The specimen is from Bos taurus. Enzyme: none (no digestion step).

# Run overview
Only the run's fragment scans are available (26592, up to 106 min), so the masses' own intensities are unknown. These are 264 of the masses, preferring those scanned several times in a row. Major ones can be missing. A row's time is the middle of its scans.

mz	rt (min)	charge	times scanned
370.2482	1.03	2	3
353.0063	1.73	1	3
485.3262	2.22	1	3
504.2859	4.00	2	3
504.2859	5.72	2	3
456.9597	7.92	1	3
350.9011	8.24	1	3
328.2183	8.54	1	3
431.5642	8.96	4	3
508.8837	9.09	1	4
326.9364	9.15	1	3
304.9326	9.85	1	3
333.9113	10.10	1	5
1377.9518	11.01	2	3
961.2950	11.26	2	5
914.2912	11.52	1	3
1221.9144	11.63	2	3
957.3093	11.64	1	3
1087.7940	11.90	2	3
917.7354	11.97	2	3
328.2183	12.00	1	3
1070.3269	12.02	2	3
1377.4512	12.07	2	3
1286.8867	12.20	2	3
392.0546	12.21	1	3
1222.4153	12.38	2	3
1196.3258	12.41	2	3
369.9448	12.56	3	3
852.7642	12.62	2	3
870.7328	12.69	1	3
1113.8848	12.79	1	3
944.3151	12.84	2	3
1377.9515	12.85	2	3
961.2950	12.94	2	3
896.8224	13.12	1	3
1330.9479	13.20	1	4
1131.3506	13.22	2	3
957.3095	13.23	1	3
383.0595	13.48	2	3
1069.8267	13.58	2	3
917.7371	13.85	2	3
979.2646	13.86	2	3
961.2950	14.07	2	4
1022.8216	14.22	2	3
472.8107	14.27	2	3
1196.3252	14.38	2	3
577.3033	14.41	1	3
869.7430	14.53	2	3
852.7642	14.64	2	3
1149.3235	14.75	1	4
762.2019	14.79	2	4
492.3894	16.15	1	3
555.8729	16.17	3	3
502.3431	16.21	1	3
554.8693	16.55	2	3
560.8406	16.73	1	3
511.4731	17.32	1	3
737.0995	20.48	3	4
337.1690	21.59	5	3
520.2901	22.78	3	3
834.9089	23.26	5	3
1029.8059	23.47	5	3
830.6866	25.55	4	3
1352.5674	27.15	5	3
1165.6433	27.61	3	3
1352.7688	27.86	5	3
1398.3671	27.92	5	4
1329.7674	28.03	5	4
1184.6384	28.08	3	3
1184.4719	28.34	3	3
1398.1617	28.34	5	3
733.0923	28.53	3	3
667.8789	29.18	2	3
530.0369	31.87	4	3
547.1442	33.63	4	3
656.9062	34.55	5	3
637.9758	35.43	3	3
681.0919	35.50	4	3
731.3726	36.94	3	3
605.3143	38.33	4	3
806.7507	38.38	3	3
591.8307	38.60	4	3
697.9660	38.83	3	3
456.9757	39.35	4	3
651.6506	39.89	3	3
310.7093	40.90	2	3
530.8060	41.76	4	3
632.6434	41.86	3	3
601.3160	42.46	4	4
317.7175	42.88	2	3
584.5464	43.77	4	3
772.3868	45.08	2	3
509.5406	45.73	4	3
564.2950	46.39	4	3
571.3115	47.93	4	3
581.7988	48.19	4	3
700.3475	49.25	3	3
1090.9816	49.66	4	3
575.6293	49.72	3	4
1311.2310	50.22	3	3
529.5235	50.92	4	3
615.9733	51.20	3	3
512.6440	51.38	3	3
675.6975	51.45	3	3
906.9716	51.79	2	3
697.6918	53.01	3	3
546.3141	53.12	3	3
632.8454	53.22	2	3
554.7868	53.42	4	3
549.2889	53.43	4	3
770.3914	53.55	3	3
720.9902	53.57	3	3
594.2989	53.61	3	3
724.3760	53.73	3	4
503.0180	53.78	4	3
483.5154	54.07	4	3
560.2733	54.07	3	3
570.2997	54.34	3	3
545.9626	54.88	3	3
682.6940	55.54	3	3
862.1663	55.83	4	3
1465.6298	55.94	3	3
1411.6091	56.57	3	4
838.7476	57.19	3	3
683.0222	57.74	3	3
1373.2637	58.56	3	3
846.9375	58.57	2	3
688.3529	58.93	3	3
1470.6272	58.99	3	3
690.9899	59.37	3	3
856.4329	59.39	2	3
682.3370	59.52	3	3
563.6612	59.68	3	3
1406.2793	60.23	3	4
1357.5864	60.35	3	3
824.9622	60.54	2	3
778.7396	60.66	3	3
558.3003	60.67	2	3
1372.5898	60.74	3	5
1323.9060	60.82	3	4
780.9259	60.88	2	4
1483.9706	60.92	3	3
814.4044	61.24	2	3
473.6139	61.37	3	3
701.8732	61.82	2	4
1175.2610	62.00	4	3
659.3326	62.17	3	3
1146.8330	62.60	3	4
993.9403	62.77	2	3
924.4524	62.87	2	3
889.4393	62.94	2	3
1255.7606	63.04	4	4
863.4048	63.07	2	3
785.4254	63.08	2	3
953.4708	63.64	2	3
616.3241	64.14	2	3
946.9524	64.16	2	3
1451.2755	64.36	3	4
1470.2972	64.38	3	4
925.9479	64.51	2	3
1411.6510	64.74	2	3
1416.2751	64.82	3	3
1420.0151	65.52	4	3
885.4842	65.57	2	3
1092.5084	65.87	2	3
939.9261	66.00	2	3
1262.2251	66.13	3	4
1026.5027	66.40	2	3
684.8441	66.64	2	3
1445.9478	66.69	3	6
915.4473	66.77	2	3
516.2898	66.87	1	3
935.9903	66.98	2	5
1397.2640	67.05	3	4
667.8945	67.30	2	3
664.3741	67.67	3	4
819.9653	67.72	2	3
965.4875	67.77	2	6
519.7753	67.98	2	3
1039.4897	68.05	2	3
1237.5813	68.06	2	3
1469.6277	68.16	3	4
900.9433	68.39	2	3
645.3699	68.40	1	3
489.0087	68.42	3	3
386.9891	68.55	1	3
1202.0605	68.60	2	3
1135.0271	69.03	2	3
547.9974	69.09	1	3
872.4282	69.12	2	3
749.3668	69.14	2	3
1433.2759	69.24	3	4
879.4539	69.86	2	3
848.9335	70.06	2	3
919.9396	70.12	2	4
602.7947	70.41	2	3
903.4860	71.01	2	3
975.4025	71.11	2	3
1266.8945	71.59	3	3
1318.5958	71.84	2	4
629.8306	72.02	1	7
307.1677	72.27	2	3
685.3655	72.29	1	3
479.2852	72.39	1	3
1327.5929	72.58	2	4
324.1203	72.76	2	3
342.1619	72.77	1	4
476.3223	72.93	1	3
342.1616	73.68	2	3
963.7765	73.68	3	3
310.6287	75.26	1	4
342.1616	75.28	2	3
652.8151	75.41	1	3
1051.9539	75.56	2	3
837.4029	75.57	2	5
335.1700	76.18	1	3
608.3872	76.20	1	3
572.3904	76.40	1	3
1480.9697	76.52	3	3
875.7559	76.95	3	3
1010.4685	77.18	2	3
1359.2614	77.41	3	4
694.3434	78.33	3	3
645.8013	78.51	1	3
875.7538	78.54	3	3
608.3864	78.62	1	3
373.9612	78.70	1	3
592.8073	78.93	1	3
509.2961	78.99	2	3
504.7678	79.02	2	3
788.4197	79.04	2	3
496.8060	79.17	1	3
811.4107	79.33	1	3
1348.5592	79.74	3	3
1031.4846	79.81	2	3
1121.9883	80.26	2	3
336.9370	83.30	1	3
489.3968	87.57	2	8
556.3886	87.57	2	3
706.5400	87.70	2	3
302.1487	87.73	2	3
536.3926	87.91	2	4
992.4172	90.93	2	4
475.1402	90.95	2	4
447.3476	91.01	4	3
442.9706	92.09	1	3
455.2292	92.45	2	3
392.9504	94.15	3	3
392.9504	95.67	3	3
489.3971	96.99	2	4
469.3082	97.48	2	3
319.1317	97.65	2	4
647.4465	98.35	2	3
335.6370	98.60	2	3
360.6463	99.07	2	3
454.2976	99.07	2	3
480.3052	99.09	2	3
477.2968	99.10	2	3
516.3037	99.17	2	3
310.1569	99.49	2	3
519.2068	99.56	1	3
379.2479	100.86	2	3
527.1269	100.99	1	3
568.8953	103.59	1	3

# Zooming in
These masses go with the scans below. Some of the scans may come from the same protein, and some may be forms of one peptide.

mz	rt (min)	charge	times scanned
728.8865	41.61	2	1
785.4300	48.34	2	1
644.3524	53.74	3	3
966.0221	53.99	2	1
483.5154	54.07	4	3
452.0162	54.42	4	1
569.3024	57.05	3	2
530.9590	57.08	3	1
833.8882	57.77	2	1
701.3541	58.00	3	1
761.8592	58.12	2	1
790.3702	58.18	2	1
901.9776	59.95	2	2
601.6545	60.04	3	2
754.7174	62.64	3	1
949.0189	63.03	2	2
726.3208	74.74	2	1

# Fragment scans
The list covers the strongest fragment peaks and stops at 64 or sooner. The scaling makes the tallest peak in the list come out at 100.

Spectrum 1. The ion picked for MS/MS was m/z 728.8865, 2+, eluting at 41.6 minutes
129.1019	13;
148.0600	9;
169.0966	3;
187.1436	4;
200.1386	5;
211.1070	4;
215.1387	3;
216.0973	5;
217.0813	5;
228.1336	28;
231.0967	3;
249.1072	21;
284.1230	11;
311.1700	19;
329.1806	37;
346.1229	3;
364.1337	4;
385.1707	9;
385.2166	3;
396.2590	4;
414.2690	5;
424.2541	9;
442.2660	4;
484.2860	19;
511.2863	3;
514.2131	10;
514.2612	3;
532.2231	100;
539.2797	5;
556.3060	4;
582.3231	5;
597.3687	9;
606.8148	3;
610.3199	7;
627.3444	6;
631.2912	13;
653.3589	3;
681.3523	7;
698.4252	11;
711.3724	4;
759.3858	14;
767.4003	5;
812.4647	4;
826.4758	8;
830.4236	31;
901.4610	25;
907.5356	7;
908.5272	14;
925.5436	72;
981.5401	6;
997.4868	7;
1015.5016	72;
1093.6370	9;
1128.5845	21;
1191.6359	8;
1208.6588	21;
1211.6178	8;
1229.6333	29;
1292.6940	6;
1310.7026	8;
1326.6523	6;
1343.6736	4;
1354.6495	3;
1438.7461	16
What it could be:
#1 INTLNAAKVPADTE (prob. 99%)
Source protein: Triosephosphate isomerase (TPI1, Q5E956)
Matched peaks: 148.0600: y1 | 249.1072: y2 | 364.1337: y3 | 532.2231: y5 | 631.2912: y6 | 759.3858: y7 | 830.4236: y8 | 901.4610: y9 | 1015.5016: y10 | 1128.5845: y11 | 1229.6333: y12 | 1343.6736: y13 | 228.1336: b2 | 329.1806: b3 | 442.2660: b4 | 556.3060: b5 | 627.3444: b6 | 826.4758: b8 | 925.5436: b9 | 1093.6370: b11 | 1208.6588: b12 | 231.0967: y2-H2O | 346.1229: y3-H2O | 514.2131: y5-H2O | 997.4868: y10-H2O | 1211.6178: y12-H2O | 1326.6523: y13-NH3 | 211.1070: b2-NH3 | 311.1700: b3-H2O | 424.2541: b4-H2O | 539.2797: b5-NH3 | 610.3199: b6-NH3 | 681.3523: b7-NH3 | 907.5356: b9-H2O | 1191.6359: b12-NH3 | 200.1386: a2 | 414.2690: a4 | 169.0966: int(PA) | 187.1436: int(TL-CO) | 215.1387: int(TL) | 216.0973: int(NT) | 217.0813: int(DT) | 284.1230: int(PAD) | 385.1707: int(PADT) | 385.2166: int(NAAK) | 396.2590: int(AKVP)

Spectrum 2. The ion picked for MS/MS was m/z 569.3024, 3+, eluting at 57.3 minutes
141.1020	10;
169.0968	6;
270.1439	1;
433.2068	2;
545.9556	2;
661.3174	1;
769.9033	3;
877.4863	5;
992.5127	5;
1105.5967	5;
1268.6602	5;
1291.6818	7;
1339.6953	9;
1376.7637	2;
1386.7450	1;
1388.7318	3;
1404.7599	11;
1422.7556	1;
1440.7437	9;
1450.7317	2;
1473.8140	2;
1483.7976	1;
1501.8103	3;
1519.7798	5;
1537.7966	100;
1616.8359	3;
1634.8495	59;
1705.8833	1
What it could be:
#1 APPTAYIDFARQKLD (prob. 99%)
Source protein: Triosephosphate isomerase (TPI1, Q5E956)
Matched peaks: 877.4863: y7 | 992.5127: y8 | 1105.5967: y9 | 1268.6602: y10 | 1339.6953: y11 | 1440.7437: y12 | 1537.7966: y13 | 1634.8495: y14 | 169.0968: b2 | 1519.7798: y13-H2O | 1616.8359: y14-H2O | 141.1020: a2 | 1705.8833: precursor | 270.1439: int(PTA) | 433.2068: int(PTAY) | 661.3174: int(PTAYID)

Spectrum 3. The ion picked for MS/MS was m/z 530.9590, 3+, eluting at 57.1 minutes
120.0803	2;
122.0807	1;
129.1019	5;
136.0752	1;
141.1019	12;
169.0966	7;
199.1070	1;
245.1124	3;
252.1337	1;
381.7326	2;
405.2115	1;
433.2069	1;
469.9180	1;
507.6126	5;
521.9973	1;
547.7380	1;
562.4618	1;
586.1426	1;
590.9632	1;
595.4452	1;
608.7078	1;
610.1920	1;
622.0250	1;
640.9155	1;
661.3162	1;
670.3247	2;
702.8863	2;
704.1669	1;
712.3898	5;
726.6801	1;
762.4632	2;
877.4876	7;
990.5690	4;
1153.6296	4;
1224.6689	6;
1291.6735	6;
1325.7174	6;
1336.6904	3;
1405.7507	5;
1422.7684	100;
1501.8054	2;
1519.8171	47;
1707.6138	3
Relative to scan 2, the neutral mass is about 115.03 Da lighter. The peaks in common include scan 2's b2. Shifted by that mass: scan 2's y7 to 762.4632 (y6 here), y8 to 877.4876 (y7 here), y9 to 990.5690 (y8 here), y10 to 1153.6296 (y9 here), y11 to 1224.6689 (y10 here).
What it could be:
#1 APPTAYIDFARQKL (prob. 99%)
Source protein: Triosephosphate isomerase (TPI1, Q5E956)
Matched peaks: 762.4632: y6 | 381.7326: y6^2 | 877.4876: y7 | 990.5690: y8 | 1153.6296: y9 | 1224.6689: y10 | 1325.7174: y11 | 1422.7684: y12 | 1519.8171: y13 | 169.0966: b2 | 1405.7507: y12-NH3 | 702.8863: y12-H2O^2 | 1501.8054: y13-H2O | 141.1019: a2 | 199.1070: int(PT) | 433.2069: int(PTAY) | 661.3162: int(PTAYID) | 120.0803: F immonium | 136.0752: Y immonium

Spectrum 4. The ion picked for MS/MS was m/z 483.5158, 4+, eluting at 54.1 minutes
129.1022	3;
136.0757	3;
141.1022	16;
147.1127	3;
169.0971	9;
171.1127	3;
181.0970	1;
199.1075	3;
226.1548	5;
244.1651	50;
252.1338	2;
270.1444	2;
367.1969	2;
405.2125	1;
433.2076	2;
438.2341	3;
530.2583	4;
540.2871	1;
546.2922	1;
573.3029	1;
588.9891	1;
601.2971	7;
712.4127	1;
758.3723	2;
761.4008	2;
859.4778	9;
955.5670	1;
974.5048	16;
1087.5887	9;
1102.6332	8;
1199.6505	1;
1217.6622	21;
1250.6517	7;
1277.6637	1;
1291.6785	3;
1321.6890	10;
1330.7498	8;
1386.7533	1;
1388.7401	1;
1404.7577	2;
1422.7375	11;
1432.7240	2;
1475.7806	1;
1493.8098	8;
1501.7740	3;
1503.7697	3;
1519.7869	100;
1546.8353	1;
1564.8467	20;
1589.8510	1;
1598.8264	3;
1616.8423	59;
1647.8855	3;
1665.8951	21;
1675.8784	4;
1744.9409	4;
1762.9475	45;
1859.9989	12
Against scan 2, the neutral mass is about 225.15 Da heavier. The peaks in common include scan 2's b2. Moved by the same mass: scan 2's y7 to 1102.6332 (y9 here), y8 to 1217.6622 (y10 here), y9 to 1330.7498 (y11 here), y10 to 1493.8098 (y12 here), y11 to 1564.8467 (y13 here).
What it could be:
#1 APPTAYIDFARQKLDPK (prob. 99%)
Source protein: Triosephosphate isomerase (TPI1, Q5E956)
Matched peaks: 147.1127: y1 | 244.1651: y2 | 955.5670: y8 | 1102.6332: y9 | 1217.6622: y10 | 1330.7498: y11 | 1493.8098: y12 | 1564.8467: y13 | 1665.8951: y14 | 1762.9475: y15 | 1859.9989: y16 | 169.0971: b2 | 367.1969: b4 | 438.2341: b5 | 601.2971: b6 | 129.1022: y1-H2O | 226.1548: y2-H2O | 1199.6505: y10-H2O | 1546.8353: y13-H2O | 1647.8855: y14-H2O | 1744.9409: y15-H2O | 141.1022: a2 | 573.3029: a6 | 171.1127: int(PT-CO) | 181.0970: int(PT-H2O) | 199.1075: int(PT) | 252.1338: int(PTA-H2O) | 270.1444: int(PTA) | 433.2076: int(PTAY) | 530.2583: int(PPTAY) | 546.2922: int(PTAYI) | 136.0757: Y immonium

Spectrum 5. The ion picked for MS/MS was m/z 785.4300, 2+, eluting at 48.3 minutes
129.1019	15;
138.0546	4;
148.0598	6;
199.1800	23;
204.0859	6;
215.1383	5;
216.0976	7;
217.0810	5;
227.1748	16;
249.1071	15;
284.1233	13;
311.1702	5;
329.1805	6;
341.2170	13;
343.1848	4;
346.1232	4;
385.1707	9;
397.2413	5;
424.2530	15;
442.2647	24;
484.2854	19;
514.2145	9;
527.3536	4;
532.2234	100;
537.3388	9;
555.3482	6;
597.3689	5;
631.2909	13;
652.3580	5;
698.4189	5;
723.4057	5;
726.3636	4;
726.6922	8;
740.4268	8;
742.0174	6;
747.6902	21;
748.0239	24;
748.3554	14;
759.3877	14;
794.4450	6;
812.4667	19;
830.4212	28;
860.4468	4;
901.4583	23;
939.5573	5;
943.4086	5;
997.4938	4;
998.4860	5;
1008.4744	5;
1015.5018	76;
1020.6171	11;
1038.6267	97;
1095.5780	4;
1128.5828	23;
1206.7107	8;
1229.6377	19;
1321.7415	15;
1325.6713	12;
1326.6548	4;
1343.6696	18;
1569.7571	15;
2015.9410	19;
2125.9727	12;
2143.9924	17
Against scan 1, this peptide measures about 113.09 Da heavier. Shared peaks include that scan's y6, y7, y8, y9, y10, y11, y12 and y13. Moved by the same mass: that scan's b2 to 341.2170 (b3 here), b3 to 442.2647 (b4 here), b4 to 555.3482 (b5 here), b6 to 740.4268 (b7 here), b8 to 939.5573 (b9 here).
What it could be:
#1 LINTLNAAKVPADTE (prob. 99%)
Source protein: Triosephosphate isomerase (TPI1, Q5E956)
Matched peaks: 148.0598: y1 | 249.1071: y2 | 532.2234: y5 | 631.2909: y6 | 759.3877: y7 | 830.4212: y8 | 901.4583: y9 | 1015.5018: y10 | 1128.5828: y11 | 1229.6377: y12 | 1343.6696: y13 | 227.1748: b2 | 341.2170: b3 | 442.2647: b4 | 555.3482: b5 | 740.4268: b7 | 939.5573: b9 | 1038.6267: b10 | 1206.7107: b12 | 1321.7415: b13 | 346.1232: y3-H2O | 514.2145: y5-H2O | 997.4938: y10-H2O | 1325.6713: y13-H2O | 1326.6548: y13-NH3 | 424.2530: b4-H2O | 537.3388: b5-H2O | 652.3580: b6-NH3 | 723.4057: b7-NH3 | 794.4450: b8-NH3 | 1020.6171: b10-H2O | 199.1800: a2 | 527.3536: a5 | 215.1383: int(TL) | 216.0976: int(NT) | 217.0810: int(DT) | 284.1233: int(PAD) | 311.1702: int(INT-H2O) | 329.1805: int(INT) | 385.1707: int(PADT)

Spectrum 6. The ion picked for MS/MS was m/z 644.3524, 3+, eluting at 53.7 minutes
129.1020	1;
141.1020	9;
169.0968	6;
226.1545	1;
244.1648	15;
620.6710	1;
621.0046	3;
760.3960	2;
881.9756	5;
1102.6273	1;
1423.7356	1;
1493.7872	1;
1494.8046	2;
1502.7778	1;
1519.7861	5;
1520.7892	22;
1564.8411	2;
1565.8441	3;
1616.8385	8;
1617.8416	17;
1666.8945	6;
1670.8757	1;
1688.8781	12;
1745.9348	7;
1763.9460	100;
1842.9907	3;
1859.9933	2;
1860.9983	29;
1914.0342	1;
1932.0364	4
Same neutral mass as scan 4, at another charge and at about the same time. Recurring here: scan 4's b2, y2, y9, y13 and y16.
What it could be:
#1 APPTAYIDFARQKLDPK (prob. 90%)
Source protein: Triosephosphate isomerase (TPI1, Q5E956)
Matched peaks: 244.1648: y2 | 1102.6273: y9 | 1564.8411: y13 | 881.9756: y15^2 | 1859.9933: y16 | 620.6710: y16^3 | 169.0968: b2 | 129.1020: y1-H2O | 226.1545: y2-H2O | 141.1020: a2 | 1565.8441: y13 M+1

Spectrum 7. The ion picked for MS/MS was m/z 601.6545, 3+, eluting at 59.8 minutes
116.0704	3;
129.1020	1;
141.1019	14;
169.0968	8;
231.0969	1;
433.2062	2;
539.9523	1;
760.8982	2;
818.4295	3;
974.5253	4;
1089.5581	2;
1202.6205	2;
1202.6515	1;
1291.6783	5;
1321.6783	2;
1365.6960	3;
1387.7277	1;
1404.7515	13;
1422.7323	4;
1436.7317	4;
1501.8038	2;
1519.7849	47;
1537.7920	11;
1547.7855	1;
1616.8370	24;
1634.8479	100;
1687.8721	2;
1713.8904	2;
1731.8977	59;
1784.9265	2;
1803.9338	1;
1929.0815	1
Compared with scan 2, this peptide measures about 97.06 Da heavier. The peaks in common include that scan's b2. Shifted by that mass: scan 2's y7 to 974.5253 (y8 here), y8 to 1089.5581 (y9 here), y9 to 1202.6515 (y10 here), y10 to 1365.6960 (y11 here), y11 to 1436.7317 (y12 here).
What it could be:
#1 APPTAYIDFARQKLDP (prob. 99%)
Source protein: Triosephosphate isomerase (TPI1, Q5E956)
Matched peaks: 116.0704: y1 | 231.0969: y2 | 974.5253: y8 | 1089.5581: y9 | 1202.6515: y10 | 1365.6960: y11 | 1436.7317: y12 | 1537.7920: y13 | 1634.8479: y14 | 1731.8977: y15 | 169.0968: b2 | 1687.8721: b15 | 1519.7849: y13-H2O | 760.8982: y13-NH3^2 | 1616.8370: y14-H2O | 1713.8904: y15-H2O | 141.1019: a2 | 433.2062: int(PTAY)

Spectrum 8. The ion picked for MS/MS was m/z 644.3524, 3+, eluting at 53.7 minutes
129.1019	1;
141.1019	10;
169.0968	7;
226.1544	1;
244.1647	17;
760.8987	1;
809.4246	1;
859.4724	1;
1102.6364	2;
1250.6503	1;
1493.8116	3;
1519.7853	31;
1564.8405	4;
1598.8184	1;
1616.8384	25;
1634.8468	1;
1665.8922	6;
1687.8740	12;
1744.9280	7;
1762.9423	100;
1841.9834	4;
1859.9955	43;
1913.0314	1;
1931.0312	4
The same precursor as scan 6 and at about the same time. Recurring here: that scan's b2, y2, y9, y13 and y16.
What it could be:
#1 APPTAYIDFARQKLDPK (prob. 90%)
Source protein: Triosephosphate isomerase (TPI1, Q5E956)
Matched peaks: 244.1647: y2 | 1102.6364: y9 | 1493.8116: y12 | 1564.8405: y13 | 1665.8922: y14 | 1762.9423: y15 | 1859.9955: y16 | 169.0968: b2 | 1687.8740: b15 | 129.1019: y1-H2O | 226.1544: y2-H2O | 1744.9280: y15-H2O | 1841.9834: y16-H2O | 141.1019: a2 | 1931.0312: precursor

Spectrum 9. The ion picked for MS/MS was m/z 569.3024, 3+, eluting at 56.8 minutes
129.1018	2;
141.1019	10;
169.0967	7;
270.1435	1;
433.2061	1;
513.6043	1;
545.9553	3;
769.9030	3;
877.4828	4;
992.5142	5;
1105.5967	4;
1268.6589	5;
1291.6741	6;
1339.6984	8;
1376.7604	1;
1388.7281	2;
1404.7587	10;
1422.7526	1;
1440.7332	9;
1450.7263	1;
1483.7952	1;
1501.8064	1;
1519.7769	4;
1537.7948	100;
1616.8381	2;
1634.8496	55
The same precursor as scan 2. Recurring here: that scan's y7, y8, y9, y10, y11, y12, y13 and y14.
What it could be:
#1 APPTAYIDFARQKLD (prob. 99%)
Source protein: Triosephosphate isomerase (TPI1, Q5E956)
Matched peaks: 877.4828: y7 | 992.5142: y8 | 1105.5967: y9 | 1268.6589: y10 | 1339.6984: y11 | 1440.7332: y12 | 1537.7948: y13 | 1634.8496: y14 | 169.0967: b2 | 1519.7769: y13-H2O | 1616.8381: y14-H2O | 141.1019: a2 | 270.1435: int(PTA) | 433.2061: int(PTAY)

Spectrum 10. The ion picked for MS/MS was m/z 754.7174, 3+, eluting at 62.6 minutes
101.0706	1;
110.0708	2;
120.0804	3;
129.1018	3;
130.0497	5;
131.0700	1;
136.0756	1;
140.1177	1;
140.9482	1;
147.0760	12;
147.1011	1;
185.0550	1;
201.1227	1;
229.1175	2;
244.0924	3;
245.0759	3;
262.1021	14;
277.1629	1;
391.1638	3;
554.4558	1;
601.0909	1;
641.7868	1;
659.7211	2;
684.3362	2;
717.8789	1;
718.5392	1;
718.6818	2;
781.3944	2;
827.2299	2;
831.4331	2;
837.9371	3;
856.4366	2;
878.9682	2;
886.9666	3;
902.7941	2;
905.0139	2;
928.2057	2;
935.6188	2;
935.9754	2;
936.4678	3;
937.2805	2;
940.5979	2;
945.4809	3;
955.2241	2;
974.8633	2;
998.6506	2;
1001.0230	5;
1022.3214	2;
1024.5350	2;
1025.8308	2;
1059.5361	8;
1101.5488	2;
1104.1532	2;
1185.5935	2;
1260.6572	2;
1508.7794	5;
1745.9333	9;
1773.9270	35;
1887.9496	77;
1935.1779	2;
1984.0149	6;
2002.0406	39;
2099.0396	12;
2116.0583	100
What it could be:
#1 ENDRIFVSVTNERLVDLDQ (prob. 90%)
Source protein: TNF superfamily member 10 (TNFSF10, A0ABI0P795)
Matched peaks: 147.0760: y1 | 262.1021: y2 | 1101.5488: y9 | 244.0924: b2 | 886.9666: b15^2 | 1887.9496: b16 | 1001.0230: b17^2 | 2116.0583: b18 | 130.0497: y1-NH3 | 245.0759: y2-NH3 | 856.4366: b7-H2O | 1984.0149: b17-NH3 | 2099.0396: b18-NH3 | 201.1227: int(VT) | 229.1175: int(DL) | 101.0706: Q immonium | 120.0804: F immonium

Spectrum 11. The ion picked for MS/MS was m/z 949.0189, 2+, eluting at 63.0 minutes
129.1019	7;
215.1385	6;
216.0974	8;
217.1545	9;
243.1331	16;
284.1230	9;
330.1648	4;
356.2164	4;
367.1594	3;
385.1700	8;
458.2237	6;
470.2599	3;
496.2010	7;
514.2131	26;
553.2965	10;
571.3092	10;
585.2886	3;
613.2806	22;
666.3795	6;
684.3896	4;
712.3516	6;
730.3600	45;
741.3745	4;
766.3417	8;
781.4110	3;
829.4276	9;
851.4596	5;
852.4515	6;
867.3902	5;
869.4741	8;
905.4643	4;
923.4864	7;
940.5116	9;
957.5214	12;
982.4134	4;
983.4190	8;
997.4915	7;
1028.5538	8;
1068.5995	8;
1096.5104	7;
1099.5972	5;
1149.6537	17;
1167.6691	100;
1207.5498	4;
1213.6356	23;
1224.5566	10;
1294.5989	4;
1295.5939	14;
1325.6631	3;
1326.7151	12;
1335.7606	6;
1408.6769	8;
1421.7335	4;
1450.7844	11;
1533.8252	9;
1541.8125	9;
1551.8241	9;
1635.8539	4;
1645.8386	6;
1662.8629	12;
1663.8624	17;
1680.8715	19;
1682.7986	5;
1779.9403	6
What it could be:
#1 ELINTLNAAKVPADTEVV (prob. 99%)
Source protein: Triosephosphate isomerase (TPI1, Q5E956)
Matched peaks: 217.1545: y2 | 730.3600: y7 | 829.4276: y8 | 957.5214: y9 | 1028.5538: y10 | 1099.5972: y11 | 1213.6356: y12 | 1326.7151: y13 | 1541.8125: y15 | 243.1331: b2 | 356.2164: b3 | 470.2599: b4 | 571.3092: b5 | 684.3896: b6 | 869.4741: b8 | 940.5116: b9 | 1068.5995: b10 | 1167.6691: b11 | 1335.7606: b13 | 1450.7844: b14 | 1551.8241: b15 | 1680.8715: b16 | 1779.9403: b17 | 712.3516: y7-H2O | 553.2965: b5-H2O | 666.3795: b6-H2O | 781.4110: b7-NH3 | 851.4596: b8-H2O | 852.4515: b8-NH3 | 923.4864: b9-NH3 | 1149.6537: b11-H2O | 1533.8252: b15-H2O | 1662.8629: b16-H2O | 1663.8624: b16-NH3 | 215.1385: a2 | 284.1230: int(PAD) | 330.1648: int(TEV) | 385.1700: int(PADT) | 514.2131: int(PADTE) | 613.2806: int(PADTEV)
Further peaks fit a co-eluting peptide: SQGSELAQIDTPEDMKF (2+), giving 216.0974: b2 | 766.3417: y6 | 867.3902: y7 | 982.4134: y8 | 1294.5989: y11

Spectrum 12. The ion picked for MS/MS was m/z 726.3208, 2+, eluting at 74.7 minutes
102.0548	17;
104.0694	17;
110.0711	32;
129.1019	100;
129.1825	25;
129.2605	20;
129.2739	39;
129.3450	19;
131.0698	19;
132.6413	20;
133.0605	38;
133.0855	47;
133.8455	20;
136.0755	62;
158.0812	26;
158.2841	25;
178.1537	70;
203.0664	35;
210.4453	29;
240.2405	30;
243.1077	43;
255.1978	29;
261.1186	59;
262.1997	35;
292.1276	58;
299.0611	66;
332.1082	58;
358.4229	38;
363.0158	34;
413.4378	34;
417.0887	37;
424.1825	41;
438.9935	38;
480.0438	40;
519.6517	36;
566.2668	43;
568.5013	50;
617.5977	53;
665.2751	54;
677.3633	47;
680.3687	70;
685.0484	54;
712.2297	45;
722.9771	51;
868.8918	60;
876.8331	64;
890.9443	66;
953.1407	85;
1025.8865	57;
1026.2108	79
What it could be:
#1 DSEYGLYSIYQGG (prob. 99%)
Source protein: TNF superfamily member 10 (TNFSF10, A0ABI0P795)
Matched peaks: 133.0605: y2 | 261.1186: y3 | 424.1825: y4 | 203.0664: b2 | 332.1082: b3 | 665.2751: b6 | 243.1077: y3-H2O | 102.0548: E immonium | 136.0755: Y immonium

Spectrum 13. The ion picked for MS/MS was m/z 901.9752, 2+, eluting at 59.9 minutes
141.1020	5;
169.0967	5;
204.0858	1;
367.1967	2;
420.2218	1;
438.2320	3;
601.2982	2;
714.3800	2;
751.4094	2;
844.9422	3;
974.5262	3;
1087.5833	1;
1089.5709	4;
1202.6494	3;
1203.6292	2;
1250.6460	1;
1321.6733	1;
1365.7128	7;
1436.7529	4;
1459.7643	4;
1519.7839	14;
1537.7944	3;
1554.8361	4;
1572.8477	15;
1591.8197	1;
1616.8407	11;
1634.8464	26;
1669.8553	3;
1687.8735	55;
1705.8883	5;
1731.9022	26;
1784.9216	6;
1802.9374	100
Same neutral mass as scan 7, at another charge and at about the same time. Shared peaks include scan 7's b15, y9, y10, y11, y12, y13, y14 and y15.
What it could be:
#1 APPTAYIDFARQKLDP (prob. 99%)
Source protein: Triosephosphate isomerase (TPI1, Q5E956)
Matched peaks: 1089.5709: y9 | 1202.6494: y10 | 1365.7128: y11 | 1436.7529: y12 | 1537.7944: y13 | 1634.8464: y14 | 1731.9022: y15 | 169.0967: b2 | 367.1967: b4 | 438.2320: b5 | 601.2982: b6 | 714.3800: b7 | 1459.7643: b13 | 1572.8477: b14 | 1687.8735: b15 | 1519.7839: y13-H2O | 1616.8407: y14-H2O | 420.2218: b5-H2O | 1554.8361: b14-H2O | 1669.8553: b15-H2O | 141.1020: a2 | 1802.9374: precursor

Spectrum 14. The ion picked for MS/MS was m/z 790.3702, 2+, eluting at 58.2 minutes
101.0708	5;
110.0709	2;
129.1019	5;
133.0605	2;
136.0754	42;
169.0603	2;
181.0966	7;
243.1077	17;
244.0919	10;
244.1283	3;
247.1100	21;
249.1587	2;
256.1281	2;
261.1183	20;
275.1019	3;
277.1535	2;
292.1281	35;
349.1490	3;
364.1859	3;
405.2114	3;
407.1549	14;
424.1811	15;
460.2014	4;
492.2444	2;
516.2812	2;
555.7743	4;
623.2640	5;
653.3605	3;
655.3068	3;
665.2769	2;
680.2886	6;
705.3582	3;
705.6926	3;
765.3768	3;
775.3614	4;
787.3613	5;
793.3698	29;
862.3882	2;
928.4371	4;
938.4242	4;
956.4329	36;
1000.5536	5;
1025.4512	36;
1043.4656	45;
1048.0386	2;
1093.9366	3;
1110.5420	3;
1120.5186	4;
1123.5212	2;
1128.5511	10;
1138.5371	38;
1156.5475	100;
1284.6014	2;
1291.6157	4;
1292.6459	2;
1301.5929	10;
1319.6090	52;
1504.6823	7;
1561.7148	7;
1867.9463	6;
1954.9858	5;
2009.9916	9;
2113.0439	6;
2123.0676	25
Against scan 12, this peptide measures about 128.10 Da heavier. Shared peaks include scan 12's y2, y3 and y4. Shifted by that mass: scan 12's b3 to 460.2014 (b4 here), b6 to 793.3698 (b7 here).
What it could be:
#1 KDSEYGLYSIYQGG (prob. 99%)
Source protein: TNF superfamily member 10 (TNFSF10, A0ABI0P795)
Matched peaks: 133.0605: y2 | 261.1183: y3 | 424.1811: y4 | 787.3613: y7 | 1120.5186: y10 | 244.1283: b2 | 460.2014: b4 | 623.2640: b5 | 680.2886: b6 | 793.3698: b7 | 956.4329: b8 | 1043.4656: b9 | 1156.5475: b10 | 1319.6090: b11 | 1504.6823: b13 | 243.1077: y3-H2O | 244.0919: y3-NH3 | 407.1549: y4-NH3 | 775.3614: b7-H2O | 938.4242: b8-H2O | 1025.4512: b9-H2O | 1138.5371: b10-H2O | 1301.5929: b11-H2O | 765.3768: a7 | 928.4371: a8 | 1128.5511: a10 | 1291.6157: a11 | 249.1587: int(LY-CO) | 277.1535: int(LY) | 292.1281: int(YQ) | 349.1490: int(YQG) | 364.1859: int(LYS) | 405.2114: int(IYQ) | 492.2444: int(SIYQ) | 101.0708: Q immonium | 136.0754: Y immonium

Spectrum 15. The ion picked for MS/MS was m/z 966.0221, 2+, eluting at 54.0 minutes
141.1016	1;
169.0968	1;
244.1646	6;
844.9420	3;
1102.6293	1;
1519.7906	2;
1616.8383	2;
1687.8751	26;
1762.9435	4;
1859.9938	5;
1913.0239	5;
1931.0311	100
The same neutral mass as scan 4, in a different charge state and at about the same time. Shared peaks include scan 4's b2, y2, y9, y15 and y16.
What it could be:
#1 APPTAYIDFARQKLDPK (prob. 90%)
Source protein: Triosephosphate isomerase (TPI1, Q5E956)
Matched peaks: 244.1646: y2 | 1102.6293: y9 | 1762.9435: y15 | 1859.9938: y16 | 169.0968: b2 | 1687.8751: b15 | 141.1016: a2 | 1931.0311: precursor

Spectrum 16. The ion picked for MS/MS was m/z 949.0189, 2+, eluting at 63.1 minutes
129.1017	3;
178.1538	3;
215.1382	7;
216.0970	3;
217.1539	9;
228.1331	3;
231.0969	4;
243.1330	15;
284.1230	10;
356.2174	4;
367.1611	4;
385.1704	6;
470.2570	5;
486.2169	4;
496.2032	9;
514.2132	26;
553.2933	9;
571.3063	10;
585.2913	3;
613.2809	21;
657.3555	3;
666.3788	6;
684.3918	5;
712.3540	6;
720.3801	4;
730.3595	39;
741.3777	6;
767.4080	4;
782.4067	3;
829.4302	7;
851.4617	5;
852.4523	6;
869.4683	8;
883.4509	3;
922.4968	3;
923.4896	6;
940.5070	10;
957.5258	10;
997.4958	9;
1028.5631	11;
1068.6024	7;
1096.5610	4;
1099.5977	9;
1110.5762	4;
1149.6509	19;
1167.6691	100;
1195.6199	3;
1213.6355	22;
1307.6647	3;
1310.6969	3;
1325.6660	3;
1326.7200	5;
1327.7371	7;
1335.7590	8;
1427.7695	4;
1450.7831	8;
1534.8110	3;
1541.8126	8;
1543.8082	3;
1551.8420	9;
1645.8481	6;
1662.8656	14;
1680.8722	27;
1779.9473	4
Same precursor as scan 11 and at about the same time. Shared peaks include that scan's y7, y8, y9, y10, y11, y12, y13 and y15.
What it could be:
#1 ELINTLNAAKVPADTEVV (prob. 99%)
Source protein: Triosephosphate isomerase (TPI1, Q5E956)
Matched peaks: 217.1539: y2 | 730.3595: y7 | 829.4302: y8 | 957.5258: y9 | 1028.5631: y10 | 1099.5977: y11 | 1213.6355: y12 | 1326.7200: y13 | 1427.7695: y14 | 1541.8126: y15 | 243.1330: b2 | 356.2174: b3 | 470.2570: b4 | 571.3063: b5 | 684.3918: b6 | 869.4683: b8 | 940.5070: b9 | 1068.6024: b10 | 1167.6691: b11 | 1335.7590: b13 | 1450.7831: b14 | 1551.8420: b15 | 1680.8722: b16 | 1779.9473: b17 | 712.3540: y7-H2O | 1195.6199: y12-H2O | 553.2933: b5-H2O | 666.3788: b6-H2O | 851.4617: b8-H2O | 852.4523: b8-NH3 | 922.4968: b9-H2O | 923.4896: b9-NH3 | 1149.6509: b11-H2O | 1534.8110: b15-NH3 | 767.4080: b15-H2O^2 | 1662.8656: b16-H2O | 215.1382: a2 | 216.0970: int(NT) | 228.1331: int(IN) | 231.0969: int(TE) | 284.1230: int(PAD) | 385.1704: int(PADT) | 514.2132: int(PADTE) | 613.2809: int(PADTEV)

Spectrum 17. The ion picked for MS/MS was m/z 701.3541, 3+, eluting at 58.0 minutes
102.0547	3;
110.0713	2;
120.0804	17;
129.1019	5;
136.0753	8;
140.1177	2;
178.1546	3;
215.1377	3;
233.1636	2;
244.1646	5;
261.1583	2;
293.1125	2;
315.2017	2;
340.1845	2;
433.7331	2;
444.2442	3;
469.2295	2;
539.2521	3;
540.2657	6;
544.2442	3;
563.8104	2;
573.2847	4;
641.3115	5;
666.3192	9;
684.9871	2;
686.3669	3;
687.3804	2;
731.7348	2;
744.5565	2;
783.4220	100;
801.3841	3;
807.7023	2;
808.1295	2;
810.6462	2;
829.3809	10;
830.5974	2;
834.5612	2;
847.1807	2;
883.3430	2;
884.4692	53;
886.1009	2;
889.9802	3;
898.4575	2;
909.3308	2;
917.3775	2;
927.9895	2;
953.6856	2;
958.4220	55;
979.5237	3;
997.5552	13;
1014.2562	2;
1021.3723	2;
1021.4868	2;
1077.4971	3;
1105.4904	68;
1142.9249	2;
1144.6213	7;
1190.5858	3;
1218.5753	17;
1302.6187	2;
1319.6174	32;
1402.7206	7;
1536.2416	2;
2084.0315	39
What it could be:
#1 GPRPEEYEFLTPIEEAPK (prob. 99%)
Source protein: Rho GDP-dissociation inhibitor 2 (ARHGDIB, Q9TU03)
Matched peaks: 244.1646: y2 | 315.2017: y3 | 444.2442: y4 | 573.2847: y5 | 686.3669: y6 | 783.4220: y7 | 884.4692: y8 | 997.5552: y9 | 1144.6213: y10 | 666.3192: b6 | 829.3809: b7 | 958.4220: b8 | 1105.4904: b9 | 1218.5753: b10 | 1319.6174: b11 | 129.1019: y1-H2O | 433.7331: y8-H2O^2 | 563.8104: y10-H2O^2 | 544.2442: b9-H2O^2 | 801.3841: a7 | 1077.4971: a9 | 1190.5858: a10 | 215.1377: int(LT) | 233.1636: int(FL-CO) | 261.1583: int(FL) | 293.1125: int(EY) | 340.1845: int(PIE) | 469.2295: int(PIEE) | 540.2657: int(PIEEA) | 102.0547: E immonium | 120.0804: F immonium | 136.0753: Y immonium

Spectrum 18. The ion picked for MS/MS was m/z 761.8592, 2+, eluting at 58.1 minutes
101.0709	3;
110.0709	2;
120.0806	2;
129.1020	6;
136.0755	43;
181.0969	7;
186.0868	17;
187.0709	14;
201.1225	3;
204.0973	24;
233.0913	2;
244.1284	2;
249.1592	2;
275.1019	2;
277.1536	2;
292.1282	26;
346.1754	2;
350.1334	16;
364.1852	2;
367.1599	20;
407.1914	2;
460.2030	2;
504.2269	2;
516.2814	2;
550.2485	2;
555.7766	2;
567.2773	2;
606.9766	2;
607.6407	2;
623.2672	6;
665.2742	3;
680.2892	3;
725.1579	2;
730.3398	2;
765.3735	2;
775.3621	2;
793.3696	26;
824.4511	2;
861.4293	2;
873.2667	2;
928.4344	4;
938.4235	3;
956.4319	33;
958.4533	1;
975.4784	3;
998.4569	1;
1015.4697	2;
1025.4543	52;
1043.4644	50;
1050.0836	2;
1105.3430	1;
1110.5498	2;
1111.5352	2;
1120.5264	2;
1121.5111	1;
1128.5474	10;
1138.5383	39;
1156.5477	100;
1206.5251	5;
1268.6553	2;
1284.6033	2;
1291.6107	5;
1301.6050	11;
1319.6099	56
Relative to scan 14, the neutral mass is about 57.02 Da lighter. Recurring here: scan 14's b4, b5, b6, b7, b8, b9, b10 and b11. Shifted by that mass: scan 14's y3 to 204.0973 (y2 here), y4 to 367.1599 (y3 here), y7 to 730.3398 (y6 here).
What it could be:
#1 KDSEYGLYSIYQG (prob. 99%)
Source protein: TNF superfamily member 10 (TNFSF10, A0ABI0P795)
Matched peaks: 204.0973: y2 | 367.1599: y3 | 567.2773: y5 | 730.3398: y6 | 244.1284: b2 | 460.2030: b4 | 623.2672: b5 | 680.2892: b6 | 793.3696: b7 | 956.4319: b8 | 1043.4644: b9 | 1156.5477: b10 | 1319.6099: b11 | 186.0868: y2-H2O | 187.0709: y2-NH3 | 350.1334: y3-NH3 | 550.2485: y5-NH3 | 775.3621: b7-H2O | 938.4235: b8-H2O | 1025.4543: b9-H2O | 1138.5383: b10-H2O | 1301.6050: b11-H2O | 765.3735: a7 | 928.4344: a8 | 1015.4697: a9 | 1128.5474: a10 | 1291.6107: a11 | 201.1225: int(SI) | 249.1592: int(LY-CO) | 277.1536: int(LY) | 292.1282: int(YQ) | 346.1754: int(LYS-H2O) | 364.1852: int(LYS) | 101.0709: Q immonium | 136.0755: Y immonium

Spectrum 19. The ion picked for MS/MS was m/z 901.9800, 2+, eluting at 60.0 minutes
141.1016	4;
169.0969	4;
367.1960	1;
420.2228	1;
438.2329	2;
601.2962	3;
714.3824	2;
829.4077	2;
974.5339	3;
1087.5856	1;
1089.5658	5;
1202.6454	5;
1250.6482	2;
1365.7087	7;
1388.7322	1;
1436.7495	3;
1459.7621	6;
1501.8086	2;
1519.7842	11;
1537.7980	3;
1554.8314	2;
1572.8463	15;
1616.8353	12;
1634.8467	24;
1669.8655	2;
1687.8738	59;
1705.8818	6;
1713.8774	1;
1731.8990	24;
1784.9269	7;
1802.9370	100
The same neutral mass as scan 7, in a different charge state and at about the same time. The peaks in common include scan 7's y8, y9, y10, y11, y12, y13, y14 and y15.
What it could be:
#1 APPTAYIDFARQKLDP (prob. 99%)
Source protein: Triosephosphate isomerase (TPI1, Q5E956)
Matched peaks: 974.5339: y8 | 1089.5658: y9 | 1202.6454: y10 | 1365.7087: y11 | 1436.7495: y12 | 1537.7980: y13 | 1634.8467: y14 | 1731.8990: y15 | 169.0969: b2 | 367.1960: b4 | 438.2329: b5 | 601.2962: b6 | 714.3824: b7 | 829.4077: b8 | 1459.7621: b13 | 1572.8463: b14 | 1687.8738: b15 | 1519.7842: y13-H2O | 1616.8353: y14-H2O | 1713.8774: y15-H2O | 420.2228: b5-H2O | 1554.8314: b14-H2O | 1669.8655: b15-H2O | 141.1016: a2 | 1802.9370: precursor

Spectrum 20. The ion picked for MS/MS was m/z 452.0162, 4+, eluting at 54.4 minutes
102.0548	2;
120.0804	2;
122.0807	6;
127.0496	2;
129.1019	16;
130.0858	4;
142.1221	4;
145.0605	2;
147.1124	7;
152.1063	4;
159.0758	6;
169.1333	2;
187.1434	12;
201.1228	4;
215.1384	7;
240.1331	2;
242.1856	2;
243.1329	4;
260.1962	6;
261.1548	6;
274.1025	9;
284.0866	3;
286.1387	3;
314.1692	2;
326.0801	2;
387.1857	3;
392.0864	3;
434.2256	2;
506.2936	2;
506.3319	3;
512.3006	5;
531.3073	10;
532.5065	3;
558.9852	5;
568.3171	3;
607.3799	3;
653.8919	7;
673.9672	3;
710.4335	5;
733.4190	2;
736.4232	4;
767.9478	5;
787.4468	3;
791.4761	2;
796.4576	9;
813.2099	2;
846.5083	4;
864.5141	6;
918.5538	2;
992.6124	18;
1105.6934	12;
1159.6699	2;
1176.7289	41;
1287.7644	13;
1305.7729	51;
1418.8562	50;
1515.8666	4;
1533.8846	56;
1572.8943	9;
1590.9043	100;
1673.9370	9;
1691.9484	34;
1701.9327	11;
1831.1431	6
What it could be:
#1 LTGDLEALKKETFVLK (prob. 99%)
Source protein: Rho GDP-dissociation inhibitor 2 (ARHGDIB, Q9TU03)
Matched peaks: 147.1124: y1 | 260.1962: y2 | 506.3319: y4 | 607.3799: y5 | 736.4232: y6 | 864.5141: y7 | 992.6124: y8 | 1105.6934: y9 | 1176.7289: y10 | 1305.7729: y11 | 1418.8562: y12 | 1533.8846: y13 | 1590.9043: y14 | 1691.9484: y15 | 215.1384: b2 | 387.1857: b4 | 129.1019: y1-H2O | 130.0858: y1-NH3 | 242.1856: y2-H2O | 846.5083: y7-H2O | 1287.7644: y11-H2O | 1515.8666: y13-H2O | 1572.8943: y14-H2O | 787.4468: y14-NH3^2 | 1673.9370: y15-H2O | 187.1434: a2 | 159.0758: int(TG) | 243.1329: int(LE) | 274.1025: int(TGD) | 286.1387: int(GDL) | 314.1692: int(LEA) | 102.0548: E immonium | 120.0804: F immonium

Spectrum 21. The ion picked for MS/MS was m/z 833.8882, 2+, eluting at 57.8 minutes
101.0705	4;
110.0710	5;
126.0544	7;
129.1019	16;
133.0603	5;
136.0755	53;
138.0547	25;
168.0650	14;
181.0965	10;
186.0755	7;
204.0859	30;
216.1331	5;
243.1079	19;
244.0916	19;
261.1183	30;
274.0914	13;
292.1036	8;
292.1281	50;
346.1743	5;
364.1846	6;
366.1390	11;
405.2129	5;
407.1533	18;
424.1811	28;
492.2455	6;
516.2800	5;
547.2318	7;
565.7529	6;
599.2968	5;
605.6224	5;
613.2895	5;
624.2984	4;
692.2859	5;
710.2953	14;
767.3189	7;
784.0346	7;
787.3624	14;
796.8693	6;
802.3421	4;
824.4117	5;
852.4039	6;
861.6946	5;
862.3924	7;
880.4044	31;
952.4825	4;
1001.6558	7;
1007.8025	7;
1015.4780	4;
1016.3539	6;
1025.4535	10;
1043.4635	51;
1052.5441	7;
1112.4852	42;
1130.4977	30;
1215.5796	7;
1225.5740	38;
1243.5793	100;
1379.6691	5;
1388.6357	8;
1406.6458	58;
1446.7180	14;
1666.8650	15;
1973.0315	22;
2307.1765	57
Against scan 14, this peptide measures about 87.04 Da heavier. Recurring here: that scan's y2, y3, y4 and y7. Shifted by that mass: that scan's b4 to 547.2318 (b5 here), b5 to 710.2953 (b6 here), b6 to 767.3189 (b7 here), b7 to 880.4044 (b8 here), b8 to 1043.4635 (b9 here).
What it could be:
#1 SKDSEYGLYSIYQGG (prob. 99%)
Source protein: TNF superfamily member 10 (TNFSF10, A0ABI0P795)
Matched peaks: 133.0603: y2 | 261.1183: y3 | 424.1811: y4 | 624.2984: y6 | 787.3624: y7 | 216.1331: b2 | 547.2318: b5 | 710.2953: b6 | 767.3189: b7 | 880.4044: b8 | 1043.4635: b9 | 1130.4977: b10 | 565.7529: b10^2 | 1243.5793: b11 | 1406.6458: b12 | 243.1079: y3-H2O | 244.0916: y3-NH3 | 407.1533: y4-NH3 | 692.2859: b6-H2O | 862.3924: b8-H2O | 1025.4535: b9-H2O | 1112.4852: b10-H2O | 1225.5740: b11-H2O | 613.2895: b11-H2O^2 | 1388.6357: b12-H2O | 852.4039: a8 | 1215.5796: a11 | 292.1281: int(YQ) | 346.1743: int(LYS-H2O) | 364.1846: int(LYS) | 405.2129: int(IYQ) | 492.2455: int(SIYQ) | 101.0705: Q immonium | 136.0755: Y immonium

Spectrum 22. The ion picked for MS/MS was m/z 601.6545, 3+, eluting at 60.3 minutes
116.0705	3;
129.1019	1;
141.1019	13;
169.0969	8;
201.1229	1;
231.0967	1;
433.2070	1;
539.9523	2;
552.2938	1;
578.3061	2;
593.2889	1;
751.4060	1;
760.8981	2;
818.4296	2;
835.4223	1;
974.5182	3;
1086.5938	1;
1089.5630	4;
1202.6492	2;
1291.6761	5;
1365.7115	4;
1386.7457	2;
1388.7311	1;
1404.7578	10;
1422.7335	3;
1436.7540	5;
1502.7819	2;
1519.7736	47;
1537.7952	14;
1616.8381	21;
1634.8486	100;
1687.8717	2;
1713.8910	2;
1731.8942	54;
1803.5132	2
The same precursor as scan 7. The peaks in common include that scan's y2, y9, y10, y11, y12, y13, y14 and y15.
What it could be:
#1 APPTAYIDFARQKLDP (prob. 99%)
Source protein: Triosephosphate isomerase (TPI1, Q5E956)
Matched peaks: 116.0705: y1 | 231.0967: y2 | 1089.5630: y9 | 1202.6492: y10 | 1365.7115: y11 | 1436.7540: y12 | 1537.7952: y13 | 1634.8486: y14 | 1731.8942: y15 | 169.0969: b2 | 1687.8717: b15 | 1519.7736: y13-H2O | 1616.8381: y14-H2O | 1713.8910: y15-H2O | 141.1019: a2 | 433.2070: int(PTAY)

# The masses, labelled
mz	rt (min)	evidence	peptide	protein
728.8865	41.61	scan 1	INTLNAAKVPADTE	TPI1
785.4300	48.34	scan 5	LINTLNAAKVPADTE	TPI1
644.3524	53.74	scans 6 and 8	APPTAYIDFARQKLDPK	TPI1
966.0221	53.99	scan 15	APPTAYIDFARQKLDPK	TPI1
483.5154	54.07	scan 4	APPTAYIDFARQKLDPK	TPI1
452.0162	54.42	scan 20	LTGDLEALKKETFVLK	ARHGDIB
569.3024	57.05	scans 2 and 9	APPTAYIDFARQKLD	TPI1
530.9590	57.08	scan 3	APPTAYIDFARQKL	TPI1
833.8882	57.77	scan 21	SKDSEYGLYSIYQGG	TNFSF10
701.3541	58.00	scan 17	GPRPEEYEFLTPIEEAPK	ARHGDIB
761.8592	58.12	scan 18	KDSEYGLYSIYQG	TNFSF10
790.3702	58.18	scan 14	KDSEYGLYSIYQGG	TNFSF10
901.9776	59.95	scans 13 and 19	APPTAYIDFARQKLDP	TPI1
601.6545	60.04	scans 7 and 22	APPTAYIDFARQKLDP	TPI1
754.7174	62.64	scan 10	ENDRIFVSVTNERLVDLDQ	TNFSF10
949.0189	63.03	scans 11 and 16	ELINTLNAAKVPADTEVV	TPI1
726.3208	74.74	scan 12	DSEYGLYSIYQGG	TNFSF10

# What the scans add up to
- Scans 1, 2, 3, 4, 5, 6, 7, 8, 9, 11, 13, 15, 16, 19 and 22: 7 peptides of Triosephosphate isomerase (TPI1, Q5E956). These scans cover residues 24-41 and 43-59 of its 249 residues.
- Scans 10, 12, 14, 18 and 21: 5 peptides of TNF superfamily member 10 (TNFSF10, A0ABI0P795). These scans cover residues 298-312 and 318-336 of its 347 residues.
- Scans 17 and 20: 2 peptides of Rho GDP-dissociation inhibitor 2 (ARHGDIB, Q9TU03). These scans cover residues 86-101 and 146-163 of its 200 residues.